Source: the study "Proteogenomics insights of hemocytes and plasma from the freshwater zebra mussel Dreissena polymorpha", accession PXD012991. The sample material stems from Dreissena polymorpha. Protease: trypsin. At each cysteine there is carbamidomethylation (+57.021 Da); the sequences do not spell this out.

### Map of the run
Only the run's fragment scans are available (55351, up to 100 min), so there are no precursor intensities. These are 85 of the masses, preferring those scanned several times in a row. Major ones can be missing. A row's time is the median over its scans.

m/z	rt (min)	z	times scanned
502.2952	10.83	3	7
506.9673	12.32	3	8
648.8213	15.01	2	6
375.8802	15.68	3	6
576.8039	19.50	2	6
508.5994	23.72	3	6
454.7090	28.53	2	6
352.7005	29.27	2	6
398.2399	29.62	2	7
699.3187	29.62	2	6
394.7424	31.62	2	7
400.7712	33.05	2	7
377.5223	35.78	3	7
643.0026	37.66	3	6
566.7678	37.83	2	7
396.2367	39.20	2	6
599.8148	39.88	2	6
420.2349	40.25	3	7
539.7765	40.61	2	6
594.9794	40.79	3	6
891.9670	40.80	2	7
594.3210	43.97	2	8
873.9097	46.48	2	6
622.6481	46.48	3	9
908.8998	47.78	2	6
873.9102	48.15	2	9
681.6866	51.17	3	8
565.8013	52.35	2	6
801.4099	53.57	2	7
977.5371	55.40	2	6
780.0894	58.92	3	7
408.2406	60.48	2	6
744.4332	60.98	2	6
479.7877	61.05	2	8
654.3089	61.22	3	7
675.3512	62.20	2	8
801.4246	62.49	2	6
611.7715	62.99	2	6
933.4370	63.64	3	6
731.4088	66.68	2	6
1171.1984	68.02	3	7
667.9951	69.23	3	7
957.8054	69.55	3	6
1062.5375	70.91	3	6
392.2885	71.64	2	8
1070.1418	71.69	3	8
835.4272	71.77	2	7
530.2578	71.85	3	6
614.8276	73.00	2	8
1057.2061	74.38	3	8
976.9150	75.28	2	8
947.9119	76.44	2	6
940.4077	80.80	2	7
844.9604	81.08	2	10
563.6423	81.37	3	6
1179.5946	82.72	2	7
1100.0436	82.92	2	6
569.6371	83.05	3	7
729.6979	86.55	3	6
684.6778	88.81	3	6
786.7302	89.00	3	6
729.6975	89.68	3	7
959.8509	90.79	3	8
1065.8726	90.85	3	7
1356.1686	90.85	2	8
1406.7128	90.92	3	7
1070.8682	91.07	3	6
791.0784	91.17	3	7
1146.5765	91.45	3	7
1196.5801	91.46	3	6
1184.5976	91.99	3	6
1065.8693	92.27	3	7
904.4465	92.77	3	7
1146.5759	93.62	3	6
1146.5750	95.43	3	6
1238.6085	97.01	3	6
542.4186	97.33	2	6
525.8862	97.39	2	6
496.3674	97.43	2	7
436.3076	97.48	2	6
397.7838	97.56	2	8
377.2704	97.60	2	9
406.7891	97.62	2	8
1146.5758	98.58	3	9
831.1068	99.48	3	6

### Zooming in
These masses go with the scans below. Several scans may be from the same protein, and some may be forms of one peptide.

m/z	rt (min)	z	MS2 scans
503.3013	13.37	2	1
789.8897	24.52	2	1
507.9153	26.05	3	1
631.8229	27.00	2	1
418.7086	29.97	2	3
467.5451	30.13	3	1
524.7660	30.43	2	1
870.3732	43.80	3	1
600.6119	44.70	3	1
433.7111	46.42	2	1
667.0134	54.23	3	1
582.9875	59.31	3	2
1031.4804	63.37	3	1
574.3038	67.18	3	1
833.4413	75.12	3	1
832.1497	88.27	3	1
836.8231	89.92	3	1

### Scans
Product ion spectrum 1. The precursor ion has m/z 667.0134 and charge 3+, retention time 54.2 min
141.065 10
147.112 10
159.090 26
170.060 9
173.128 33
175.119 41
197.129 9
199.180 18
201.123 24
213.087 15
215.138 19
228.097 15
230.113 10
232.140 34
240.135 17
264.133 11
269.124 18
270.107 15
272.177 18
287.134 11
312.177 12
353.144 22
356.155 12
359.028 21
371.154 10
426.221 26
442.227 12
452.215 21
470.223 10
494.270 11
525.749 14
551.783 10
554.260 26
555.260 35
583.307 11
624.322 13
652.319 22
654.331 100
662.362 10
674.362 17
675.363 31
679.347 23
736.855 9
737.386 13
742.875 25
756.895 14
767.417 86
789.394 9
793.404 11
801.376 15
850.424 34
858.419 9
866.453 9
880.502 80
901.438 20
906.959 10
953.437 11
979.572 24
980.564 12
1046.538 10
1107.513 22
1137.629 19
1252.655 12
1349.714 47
Suggested sequence: LSGTQYPDGTVLIVENHR (0.99)
Protein: Metalloendopeptidase (DPMN_149958, A0A9D4FCS7)
Peak annotations:
173.128 a(2)
175.119 y(1)
201.123 b(2)
213.087 internal-PD
230.113 internal-TQ
240.135 b(3)-H2O
269.124 internal-GTQ-H2O
270.107 internal-PDG
287.134 internal-GTQ
312.177 y(2)
371.154 internal-PDGT
426.221 y(3)
470.223 b(5)-NH3
555.260 y(4)
583.307 internal-PDGTVL
654.331 y(5)
675.363 y(12) 2+
756.895 y(13) 2+
767.417 y(6)
880.502 y(7)
979.572 y(8)
1137.629 y(10)
1252.655 y(11)
1349.714 y(12)

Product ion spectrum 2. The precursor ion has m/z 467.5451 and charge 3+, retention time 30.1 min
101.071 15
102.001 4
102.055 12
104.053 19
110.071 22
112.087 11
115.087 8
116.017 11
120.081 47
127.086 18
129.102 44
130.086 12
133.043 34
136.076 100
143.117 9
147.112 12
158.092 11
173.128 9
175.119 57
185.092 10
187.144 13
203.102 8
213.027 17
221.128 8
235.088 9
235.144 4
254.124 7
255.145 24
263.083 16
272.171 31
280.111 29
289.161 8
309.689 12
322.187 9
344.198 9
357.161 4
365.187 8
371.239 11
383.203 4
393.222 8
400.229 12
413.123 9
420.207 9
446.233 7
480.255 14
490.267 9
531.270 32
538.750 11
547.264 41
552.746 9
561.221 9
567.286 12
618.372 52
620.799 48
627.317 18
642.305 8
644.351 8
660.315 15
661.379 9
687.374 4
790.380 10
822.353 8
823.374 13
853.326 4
Suggested sequence: CFNRYEMQPR (0.99)
Protein: a variant or close relative of Metalloendopeptidase (DPMN_149958, A0A9D4FCS7)
Peak annotations:
101.071 Q immonium
102.055 E immonium
104.053 M immonium
112.087 R-NH3 immonium
120.081 F immonium
133.043 a(1)
136.076 Y immonium
158.092 y(1)-NH3
175.119 y(1)
255.145 y(2)-NH3
272.171 y(2)
280.111 a(2)
357.161 internal-MQP
383.203 y(3)-NH3
400.229 y(3)
531.270 y(4)
538.750 y(8)-NH3 2+
547.264 y(8) 2+
561.221 b(4)-NH3
620.799 y(9) 2+
642.305 y(5)-H2O
660.315 y(5)
823.374 y(6)
853.326 b(6)-NH3

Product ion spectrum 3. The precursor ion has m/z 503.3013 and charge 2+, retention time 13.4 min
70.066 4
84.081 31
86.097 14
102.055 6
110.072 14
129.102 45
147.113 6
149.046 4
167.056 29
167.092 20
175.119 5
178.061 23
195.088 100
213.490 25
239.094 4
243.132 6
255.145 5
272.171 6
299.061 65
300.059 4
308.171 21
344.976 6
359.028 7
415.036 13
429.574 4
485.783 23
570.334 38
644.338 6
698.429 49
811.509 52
Suggested sequence: GHLKGQIPR (0.99)
Protein: Metalloendopeptidase (DPMN_149958, A0A9D4FCS7)
Peak annotations:
70.066 P immonium
84.081 K-NH3 immonium
86.097 L/I immonium
110.072 H immonium
167.092 a(2)
175.119 y(1)
195.088 b(2)
255.145 y(2)-NH3
272.171 y(2)
308.171 b(3)
570.334 y(5)
698.429 y(6)
811.509 y(7)

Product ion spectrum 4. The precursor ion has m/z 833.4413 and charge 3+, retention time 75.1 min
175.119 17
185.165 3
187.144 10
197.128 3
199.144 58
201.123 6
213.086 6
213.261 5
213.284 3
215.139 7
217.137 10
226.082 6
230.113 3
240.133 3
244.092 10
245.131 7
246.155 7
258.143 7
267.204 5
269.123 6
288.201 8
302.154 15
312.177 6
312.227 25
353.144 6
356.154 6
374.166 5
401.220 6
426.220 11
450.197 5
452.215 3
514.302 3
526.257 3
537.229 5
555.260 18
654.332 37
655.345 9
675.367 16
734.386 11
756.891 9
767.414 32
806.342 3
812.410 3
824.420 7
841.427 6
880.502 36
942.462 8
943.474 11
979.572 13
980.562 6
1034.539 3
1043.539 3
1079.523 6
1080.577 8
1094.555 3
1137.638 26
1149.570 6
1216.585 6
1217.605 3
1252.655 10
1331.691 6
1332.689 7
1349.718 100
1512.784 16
Against scan 1, the neutral mass is about 499.28 Da heavier. Shared peaks include that scan's y(6), y(7), y(8), y(10), y(11), y(12), y(12) 2+ and y(13) 2+.
Suggested sequence: VVLMGLSGTQYPDGTVLIVENHR (0.99)
Protein: Metalloendopeptidase (DPMN_149958, A0A9D4FCS7)
Peak annotations:
175.119 y(1)
199.144 b(2)
201.123 internal-LS
213.086 internal-PD
217.137 internal-LM-CO
226.082 internal-EN-H2O
230.113 internal-TQ
240.133 internal-GLS-H2O
244.092 internal-EN
245.131 internal-LM
258.143 internal-GLS
302.154 internal-LMG
312.177 y(2)
312.227 b(3)
374.166 internal-SGTQ
401.220 internal-VLMG
426.220 y(3)
450.197 internal-GTQY
555.260 y(4)
654.332 y(5)
675.367 y(12) 2+
756.891 y(13) 2+
767.414 y(6)
812.410 y(14)-NH3 2+
880.502 y(7)
943.474 y(17) 2+
979.572 y(8)
1137.638 y(10)
1252.655 y(11)
1331.691 y(12)-H2O
1332.689 y(12)-NH3
1349.718 y(12)
1512.784 y(13)

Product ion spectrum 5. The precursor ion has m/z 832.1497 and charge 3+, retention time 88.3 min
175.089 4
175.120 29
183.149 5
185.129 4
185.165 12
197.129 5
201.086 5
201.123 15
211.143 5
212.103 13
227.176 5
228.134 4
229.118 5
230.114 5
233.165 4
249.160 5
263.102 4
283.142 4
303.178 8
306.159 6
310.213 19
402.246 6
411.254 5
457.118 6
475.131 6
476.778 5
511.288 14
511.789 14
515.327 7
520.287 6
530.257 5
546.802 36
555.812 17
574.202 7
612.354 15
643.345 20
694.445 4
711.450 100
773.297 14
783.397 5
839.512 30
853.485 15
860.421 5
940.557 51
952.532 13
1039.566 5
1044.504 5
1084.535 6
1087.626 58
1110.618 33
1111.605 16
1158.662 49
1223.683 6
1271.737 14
Suggested sequence: AENSKLPIVSALLAFTQPVLVQR (0.99)
Protein: EF-hand domain-containing protein (DPMN_179722, A0A9D4IML2)
Peak annotations:
175.120 y(1)
183.149 internal-LP-CO
185.129 internal-AL
197.129 internal-PV
201.086 b(2)
211.143 internal-LP
212.103 internal-TQ-H2O
227.176 internal-LL
228.134 internal-VQ
230.114 internal-TQ
303.178 y(2)
310.213 internal-PIV
402.246 y(3)
476.778 b(9) 2+
511.288 b(10)-H2O 2+
511.789 b(10)-H2O 2+ isotope
515.327 y(4)
520.287 b(10) 2+
530.257 b(5)
546.802 b(11)-H2O 2+
555.812 b(11) 2+
612.354 b(12) 2+
643.345 b(6)
711.450 y(6)
839.512 y(7)
853.485 b(8)
940.557 y(8)
952.532 b(9)
1039.566 b(10)
1087.626 y(9)
1110.618 b(11)
1158.662 y(10)
1223.683 b(12)
1271.737 y(11)

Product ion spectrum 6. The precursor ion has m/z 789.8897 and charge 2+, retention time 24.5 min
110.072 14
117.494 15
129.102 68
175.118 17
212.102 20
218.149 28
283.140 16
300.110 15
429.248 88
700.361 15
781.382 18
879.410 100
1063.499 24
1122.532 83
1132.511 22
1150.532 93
Suggested sequence: CRITYANPSSPNAK (0.90)
Protein: Metalloendopeptidase (DPMN_149958, A0A9D4FCS7)
Peak annotations:
129.102 y(1)-H2O
212.102 internal-NP
218.149 y(2)
283.140 internal-ANP
300.110 b(2)-NH3
429.248 y(4)
700.361 y(7)
781.382 prec-NH3 2+
879.410 b(7)
1063.499 b(9)
1122.532 a(10)
1132.511 b(10)-H2O
1150.532 b(10)

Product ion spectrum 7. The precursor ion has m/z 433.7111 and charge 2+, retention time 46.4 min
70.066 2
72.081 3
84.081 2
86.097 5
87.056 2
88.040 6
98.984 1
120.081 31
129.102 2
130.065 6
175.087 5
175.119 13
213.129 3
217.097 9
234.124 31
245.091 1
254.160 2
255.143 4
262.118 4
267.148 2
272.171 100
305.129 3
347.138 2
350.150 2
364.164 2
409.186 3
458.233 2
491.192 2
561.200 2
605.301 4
Suggested sequence: NFFADPR (0.95)
Protein: Metalloendopeptidase (DPMN_149958, A0A9D4FCS7)
Peak annotations:
70.066 P immonium
87.056 a(1)
88.040 D immonium
120.081 F immonium
175.119 y(1)
234.124 a(2)
245.091 b(2)-NH3
254.160 y(2)-H2O
255.143 y(2)-NH3
262.118 b(2)
272.171 y(2)
409.186 b(3)
458.233 y(4)
605.301 y(5)

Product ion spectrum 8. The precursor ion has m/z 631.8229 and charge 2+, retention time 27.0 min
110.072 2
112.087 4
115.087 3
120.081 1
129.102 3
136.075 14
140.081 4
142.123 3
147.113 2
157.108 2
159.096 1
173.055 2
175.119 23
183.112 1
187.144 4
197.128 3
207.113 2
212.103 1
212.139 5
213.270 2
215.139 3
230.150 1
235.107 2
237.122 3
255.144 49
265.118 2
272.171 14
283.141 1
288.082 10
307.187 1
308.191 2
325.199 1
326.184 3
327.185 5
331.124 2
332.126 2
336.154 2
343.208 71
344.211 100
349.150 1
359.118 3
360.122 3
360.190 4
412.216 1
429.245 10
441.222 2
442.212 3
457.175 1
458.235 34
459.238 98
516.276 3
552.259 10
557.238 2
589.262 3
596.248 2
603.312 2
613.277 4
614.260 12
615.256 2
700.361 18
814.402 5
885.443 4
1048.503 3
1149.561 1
Suggested sequence: ITYANPSSPNAK (0.90)
Protein: Metalloendopeptidase (DPMN_149958, A0A9D4FCS7)
Peak annotations:
129.102 y(1)-H2O
136.075 Y immonium
147.113 y(1)
187.144 a(2)
197.128 b(2)-H2O
215.139 b(2)
360.190 b(3)-H2O
412.216 y(4)-NH3
429.245 y(4)
516.276 y(5)
603.312 y(6)
700.361 y(7)
814.402 y(8)
885.443 y(9)
1048.503 y(10)
1149.561 y(11)

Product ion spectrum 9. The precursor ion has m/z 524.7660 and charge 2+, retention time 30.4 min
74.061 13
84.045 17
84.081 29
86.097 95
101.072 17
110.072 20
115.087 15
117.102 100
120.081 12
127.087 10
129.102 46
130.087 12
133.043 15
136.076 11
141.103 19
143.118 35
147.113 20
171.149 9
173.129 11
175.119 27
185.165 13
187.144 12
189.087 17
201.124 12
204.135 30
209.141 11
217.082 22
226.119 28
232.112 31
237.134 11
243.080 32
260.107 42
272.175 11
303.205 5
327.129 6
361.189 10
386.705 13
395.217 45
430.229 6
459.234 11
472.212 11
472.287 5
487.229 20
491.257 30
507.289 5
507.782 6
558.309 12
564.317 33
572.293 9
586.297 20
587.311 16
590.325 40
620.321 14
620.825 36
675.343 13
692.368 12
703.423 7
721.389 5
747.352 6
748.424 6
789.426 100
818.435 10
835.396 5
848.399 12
Suggested sequence: VCPQGGFVGK (0.99)
Protein: Metalloendopeptidase (DPMN_149958, A0A9D4FCS7)
Peak annotations:
84.045 Q-NH3 immonium
84.081 K-NH3 immonium
101.072 Q immonium
120.081 F immonium
129.102 y(1)-H2O
130.087 y(1)-NH3
133.043 C(cam) immonium
147.113 y(1)
204.135 y(2)
232.112 a(2)
260.107 b(2)
303.205 y(3)
361.189 internal-GGFV
386.705 y(8)-NH3 2+
395.217 y(8) 2+
487.229 internal-PQGGF
507.289 y(5)
564.317 y(6)
586.297 internal-PQGGFV
675.343 y(7)-NH3
692.368 y(7)
789.426 y(8)

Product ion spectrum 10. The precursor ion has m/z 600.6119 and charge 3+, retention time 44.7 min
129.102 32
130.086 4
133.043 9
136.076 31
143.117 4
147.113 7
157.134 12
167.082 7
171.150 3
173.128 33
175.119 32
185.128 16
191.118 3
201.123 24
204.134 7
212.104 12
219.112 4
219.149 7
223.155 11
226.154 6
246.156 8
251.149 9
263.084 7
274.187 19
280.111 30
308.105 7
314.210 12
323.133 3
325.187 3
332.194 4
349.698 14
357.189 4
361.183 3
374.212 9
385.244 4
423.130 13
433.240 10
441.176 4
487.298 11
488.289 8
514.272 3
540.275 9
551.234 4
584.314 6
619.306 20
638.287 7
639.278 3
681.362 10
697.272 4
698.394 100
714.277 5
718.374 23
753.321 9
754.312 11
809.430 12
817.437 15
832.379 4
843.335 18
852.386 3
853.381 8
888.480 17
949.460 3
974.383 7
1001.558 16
Suggested sequence: CFDKYEMQPNLQAR (0.99)
Protein: Metalloendopeptidase (DPMN_149958, A0A9D4FCS7)
Peak annotations:
133.043 a(1)
136.076 Y immonium
175.119 y(1)
212.104 internal-PN
246.156 y(2)
280.111 a(2)
308.105 b(2)
325.187 internal-PNL
349.698 y(6) 2+
357.189 y(3)-NH3
374.212 y(3)
423.130 b(3)
487.298 y(4)
551.234 b(4)
584.314 y(5)-NH3
681.362 y(6)-NH3
697.272 b(5)-NH3
698.394 y(6)
809.430 y(7)-NH3
843.335 b(6)
974.383 b(7)
Another precursor seems to contribute: TVIAVVGETGAGK, charge 2, m/z 601.34; its peaks: y(1) 147.113, b(2) 201.123, y(2) 204.134, y(4) 332.194, b(4) 385.244, y(5) 433.240, y(7) 619.306, y(8) 718.374, y(9) 817.437, y(10) 888.480, y(11) 1001.558

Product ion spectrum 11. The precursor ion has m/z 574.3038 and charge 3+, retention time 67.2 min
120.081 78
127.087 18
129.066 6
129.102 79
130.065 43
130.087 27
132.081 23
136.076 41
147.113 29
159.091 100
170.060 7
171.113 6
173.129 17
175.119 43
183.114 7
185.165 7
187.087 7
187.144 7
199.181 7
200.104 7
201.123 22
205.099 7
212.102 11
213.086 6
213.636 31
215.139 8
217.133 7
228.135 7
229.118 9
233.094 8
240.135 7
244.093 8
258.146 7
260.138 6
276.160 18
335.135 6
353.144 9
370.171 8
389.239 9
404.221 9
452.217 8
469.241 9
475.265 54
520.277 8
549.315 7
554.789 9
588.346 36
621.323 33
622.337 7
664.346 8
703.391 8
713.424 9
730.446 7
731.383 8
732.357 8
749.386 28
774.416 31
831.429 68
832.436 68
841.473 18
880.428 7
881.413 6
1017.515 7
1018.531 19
Suggested sequence: KLGVSLDQMQTMLEK (0.99)
Protein: EF-hand domain-containing protein (DPMN_179722, A0A9D4IML2)
Peak annotations:
129.102 y(1)-H2O
130.087 y(1)-NH3
147.113 y(1)
258.146 y(2)-H2O
276.160 y(2)
389.239 y(3)
520.277 y(4)
621.323 y(5)
713.424 b(7)
731.383 y(6)-H2O
732.357 y(6)-NH3
749.386 y(6)
841.473 b(8)
880.428 y(7)

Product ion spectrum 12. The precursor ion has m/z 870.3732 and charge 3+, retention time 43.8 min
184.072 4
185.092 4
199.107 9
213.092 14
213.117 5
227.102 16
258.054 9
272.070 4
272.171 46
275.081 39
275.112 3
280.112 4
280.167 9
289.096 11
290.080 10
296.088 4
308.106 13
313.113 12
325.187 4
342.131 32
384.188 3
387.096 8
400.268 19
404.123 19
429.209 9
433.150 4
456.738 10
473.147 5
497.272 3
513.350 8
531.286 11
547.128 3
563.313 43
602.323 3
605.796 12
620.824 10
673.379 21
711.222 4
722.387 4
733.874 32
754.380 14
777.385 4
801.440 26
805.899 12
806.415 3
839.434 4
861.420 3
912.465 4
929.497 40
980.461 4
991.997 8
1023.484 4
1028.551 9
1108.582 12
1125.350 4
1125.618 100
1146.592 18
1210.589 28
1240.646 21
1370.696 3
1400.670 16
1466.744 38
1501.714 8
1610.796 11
Suggested sequence: NCECFCQGSPEDPVQQCIKPR (0.99)
Protein: Metalloendopeptidase (DPMN_149958, A0A9D4FCS7)
Peak annotations:
185.092 internal-SP
199.107 internal-PE-CO
227.102 internal-PE
258.054 b(2)-NH3
272.070 internal-CE-H2O
272.171 y(2)
275.081 b(2)
280.112 internal-CF-CO
289.096 internal-CQ
290.080 internal-CE
308.106 internal-CF
325.187 internal-PVQ
342.131 internal-PED
387.096 b(3)-NH3
400.268 y(3)
404.123 b(3)
433.150 internal-CQGS
456.738 y(7)-NH3 2+
513.350 y(4)
547.128 b(4)-NH3
563.313 y(9) 2+
620.824 y(10) 2+
673.379 y(5)
711.222 b(5)
733.874 y(12) 2+
777.385 y(13) 2+
801.440 y(6)
805.899 y(14) 2+
861.420 y(15)-NH3 2+
912.465 y(7)-NH3
929.497 y(7)
1023.484 y(17) 2+
1108.582 y(9)-NH3
1125.350 b(9)-H2O
1125.618 y(9)
1240.646 y(10)
1466.744 y(12)
1610.796 y(14)

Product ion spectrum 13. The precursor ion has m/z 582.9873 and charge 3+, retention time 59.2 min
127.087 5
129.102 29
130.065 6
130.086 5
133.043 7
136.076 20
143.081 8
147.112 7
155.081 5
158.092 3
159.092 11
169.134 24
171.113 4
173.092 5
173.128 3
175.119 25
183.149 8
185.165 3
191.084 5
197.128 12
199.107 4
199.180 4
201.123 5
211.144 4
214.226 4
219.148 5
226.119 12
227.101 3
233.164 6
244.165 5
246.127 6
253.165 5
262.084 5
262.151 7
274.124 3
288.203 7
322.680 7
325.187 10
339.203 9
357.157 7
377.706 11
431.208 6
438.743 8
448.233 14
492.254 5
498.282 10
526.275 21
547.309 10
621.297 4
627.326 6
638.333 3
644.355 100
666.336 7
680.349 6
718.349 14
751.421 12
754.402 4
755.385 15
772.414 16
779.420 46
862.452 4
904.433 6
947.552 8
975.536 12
Suggested sequence: LGAFHPGVPVQPVCLR (0.99)
Protein: EF-hand domain-containing protein (DPMN_179722, A0A9D4IML2)
Peak annotations:
127.087 internal-PG-CO
133.043 C(cam) immonium
155.081 internal-PG
158.092 y(1)-NH3
169.134 internal-VP-CO
171.113 b(2)
175.119 y(1)
197.128 internal-VP
226.119 internal-QP
246.127 internal-CL-CO
274.124 internal-CL
288.203 y(2)
322.680 y(5) 2+
325.187 internal-PVQ
357.157 internal-PVC
431.208 y(3)-NH3
438.743 b(9) 2+
448.233 y(3)
498.282 a(5)
526.275 b(5)
627.326 y(5)-NH3
644.355 y(5)
680.349 b(7)
751.421 a(8)
755.385 y(6)-NH3
772.414 y(6)
779.420 b(8)
947.552 a(10)
975.536 b(10)

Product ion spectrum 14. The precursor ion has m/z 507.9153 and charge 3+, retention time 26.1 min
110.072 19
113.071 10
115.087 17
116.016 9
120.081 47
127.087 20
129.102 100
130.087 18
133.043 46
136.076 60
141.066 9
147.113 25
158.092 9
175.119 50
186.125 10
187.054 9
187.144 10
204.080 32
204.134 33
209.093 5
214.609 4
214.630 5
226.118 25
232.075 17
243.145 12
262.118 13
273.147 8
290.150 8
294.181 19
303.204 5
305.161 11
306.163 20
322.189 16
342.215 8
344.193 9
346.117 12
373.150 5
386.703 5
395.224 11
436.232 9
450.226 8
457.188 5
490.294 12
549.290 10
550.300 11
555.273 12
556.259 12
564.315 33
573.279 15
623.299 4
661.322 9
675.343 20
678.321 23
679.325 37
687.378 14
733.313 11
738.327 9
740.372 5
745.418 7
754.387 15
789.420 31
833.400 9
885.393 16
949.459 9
Against scan 9, this peptide measures about 473.21 Da heavier. The peaks in common include that scan's y(1), y(2), y(3), y(6) and y(8). Moved by the same mass: scan 9's b(2) to 733.313 (b(6) here).
Suggested sequence: CANKVCPQGGFVGK (0.99)
Protein: Metalloendopeptidase (DPMN_149958, A0A9D4FCS7)
Peak annotations:
120.081 F immonium
129.102 y(1)-H2O
130.087 y(1)-NH3
133.043 a(1)
147.113 y(1)
186.125 y(2)-H2O
204.080 a(2)
204.134 y(2)
232.075 b(2)
262.118 internal-GGF
303.204 y(3)
342.215 internal-NKV
346.117 b(3)
386.703 y(8)-NH3 2+
457.188 b(4)-NH3
555.273 b(5)-H2O
556.259 b(5)-NH3
564.315 y(6)
573.279 b(5)
675.343 y(7)-NH3
733.313 b(6)
789.420 y(8)
949.459 y(9)

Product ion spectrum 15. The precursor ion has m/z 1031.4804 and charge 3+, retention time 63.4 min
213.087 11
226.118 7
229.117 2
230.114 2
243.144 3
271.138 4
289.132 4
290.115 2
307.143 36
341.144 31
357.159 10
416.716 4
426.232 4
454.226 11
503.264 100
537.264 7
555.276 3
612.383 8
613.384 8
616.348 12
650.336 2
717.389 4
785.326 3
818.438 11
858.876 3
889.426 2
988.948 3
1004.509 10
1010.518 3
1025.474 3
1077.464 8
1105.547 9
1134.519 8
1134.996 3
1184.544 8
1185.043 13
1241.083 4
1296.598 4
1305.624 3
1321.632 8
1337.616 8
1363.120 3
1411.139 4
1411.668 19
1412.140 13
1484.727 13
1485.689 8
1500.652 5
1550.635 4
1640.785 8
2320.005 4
Suggested sequence: GNVPDQ[Deamidated]LTLTCDHGVYSETGETTLPVCK (0.85); alternatively GNVPDQLTLTCDHGVYSETGETTLPVCK at M+1 (0.10)
Protein: Metalloendopeptidase (DPMN_149958, A0A9D4FCS7)
Peak annotations under the best match:
213.087 internal-PD
243.144 a(3)
271.138 b(3)
289.132 y(2)-H2O
290.115 y(2)-NH3
307.143 y(2)
357.159 internal-PVC
503.264 y(4)
616.348 y(5)
717.389 y(6)
818.438 y(7)
889.426 y(16) 2+
1004.509 y(9)
1025.474 prec-H2O 3+
1077.464 y(19) 2+
1105.547 y(10)
1184.544 y(21) 2+
1185.043 y(21) 2+ isotope
1241.083 y(22) 2+
1296.598 y(23)-H2O 2+
1305.624 y(23) 2+
1321.632 y(12)
1363.120 y(24) 2+
1640.785 y(15)

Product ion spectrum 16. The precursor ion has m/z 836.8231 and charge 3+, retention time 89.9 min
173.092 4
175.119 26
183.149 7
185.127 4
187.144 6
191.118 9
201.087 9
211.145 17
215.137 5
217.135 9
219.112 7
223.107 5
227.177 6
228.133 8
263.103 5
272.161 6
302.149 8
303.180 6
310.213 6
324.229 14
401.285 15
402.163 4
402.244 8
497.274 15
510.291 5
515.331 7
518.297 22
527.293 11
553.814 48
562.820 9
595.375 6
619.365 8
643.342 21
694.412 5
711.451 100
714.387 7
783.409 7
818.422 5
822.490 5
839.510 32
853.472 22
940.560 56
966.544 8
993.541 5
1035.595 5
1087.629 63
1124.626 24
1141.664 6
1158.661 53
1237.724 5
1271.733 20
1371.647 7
Suggested sequence: not identified

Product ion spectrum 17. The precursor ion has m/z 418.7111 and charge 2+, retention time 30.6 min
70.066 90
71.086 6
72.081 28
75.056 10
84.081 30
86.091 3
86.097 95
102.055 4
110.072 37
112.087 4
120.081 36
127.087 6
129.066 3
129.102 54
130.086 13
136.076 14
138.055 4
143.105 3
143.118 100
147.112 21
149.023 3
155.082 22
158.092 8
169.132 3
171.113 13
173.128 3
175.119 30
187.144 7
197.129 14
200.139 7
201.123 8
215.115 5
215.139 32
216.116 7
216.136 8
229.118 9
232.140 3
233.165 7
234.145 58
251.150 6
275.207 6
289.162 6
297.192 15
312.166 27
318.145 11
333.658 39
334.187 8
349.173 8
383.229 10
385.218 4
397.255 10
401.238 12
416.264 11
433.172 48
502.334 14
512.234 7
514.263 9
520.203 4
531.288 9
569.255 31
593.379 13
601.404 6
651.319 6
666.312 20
Suggested sequence: GIPGYDSK (0.99)
Protein: Metalloendopeptidase (DPMN_149958, A0A9D4FCS7)
Peak annotations:
70.066 P immonium
84.081 K-NH3 immonium
86.097 L/I immonium
127.087 internal-PG-CO
129.102 y(1)-H2O
130.086 y(1)-NH3
136.076 Y immonium
143.118 a(2)
147.112 y(1)
155.082 internal-PG
171.113 b(2)
216.136 y(2)-H2O
234.145 y(2)
318.145 internal-PGY
333.658 y(6) 2+
349.173 y(3)
433.172 internal-PGYD
512.234 y(4)
520.203 internal-PGYDS
569.255 y(5)
666.312 y(6)

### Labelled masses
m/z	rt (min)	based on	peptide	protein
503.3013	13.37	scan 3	GHLKGQIPR	Metalloendopeptidase (A0A9D4FCS7)
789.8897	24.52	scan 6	CRITYANPSSPNAK	Metalloendopeptidase (A0A9D4FCS7)
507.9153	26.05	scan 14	CANKVCPQGGFVGK	Metalloendopeptidase (A0A9D4FCS7)
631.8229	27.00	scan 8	ITYANPSSPNAK	Metalloendopeptidase (A0A9D4FCS7)
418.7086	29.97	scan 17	GIPGYDSK	Metalloendopeptidase (A0A9D4FCS7)
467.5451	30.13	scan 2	CFNRYEMQPR	a variant or close relative of Metalloendopeptidase (A0A9D4FCS7)
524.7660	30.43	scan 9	VCPQGGFVGK	Metalloendopeptidase (A0A9D4FCS7)
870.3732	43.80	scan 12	NCECFCQGSPEDPVQQCIKPR	Metalloendopeptidase (A0A9D4FCS7)
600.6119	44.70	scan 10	CFDKYEMQPNLQAR	Metalloendopeptidase (A0A9D4FCS7)
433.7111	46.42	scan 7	NFFADPR	Metalloendopeptidase (A0A9D4FCS7)
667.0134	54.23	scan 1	LSGTQYPDGTVLIVENHR	Metalloendopeptidase (A0A9D4FCS7)
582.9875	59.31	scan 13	LGAFHPGVPVQPVCLR	EF-hand domain-containing protein (A0A9D4IML2)
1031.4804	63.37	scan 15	GNVPDQ[Deamidated]LTLTCDHGVYSETGETTLPVCK	Metalloendopeptidase (A0A9D4FCS7)
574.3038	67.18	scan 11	KLGVSLDQMQTMLEK	EF-hand domain-containing protein (A0A9D4IML2)
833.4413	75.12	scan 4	VVLMGLSGTQYPDGTVLIVENHR	Metalloendopeptidase (A0A9D4FCS7)
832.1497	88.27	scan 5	AENSKLPIVSALLAFTQPVLVQR	EF-hand domain-containing protein (A0A9D4IML2)
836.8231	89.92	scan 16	unknown	-

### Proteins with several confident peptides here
- Scans 1, 2, 3, 4, 6, 7, 8, 9, 10, 12, 14, 15 and 17: 13 peptides of Metalloendopeptidase (DPMN_149958, A0A9D4FCS7) or of its close relatives.
- Scans 5, 11 and 13: 3 peptides of EF-hand domain-containing protein (DPMN_179722, A0A9D4IML2). These scans cover residues 145-167, 212-227 and 330-344 of its 519 residues.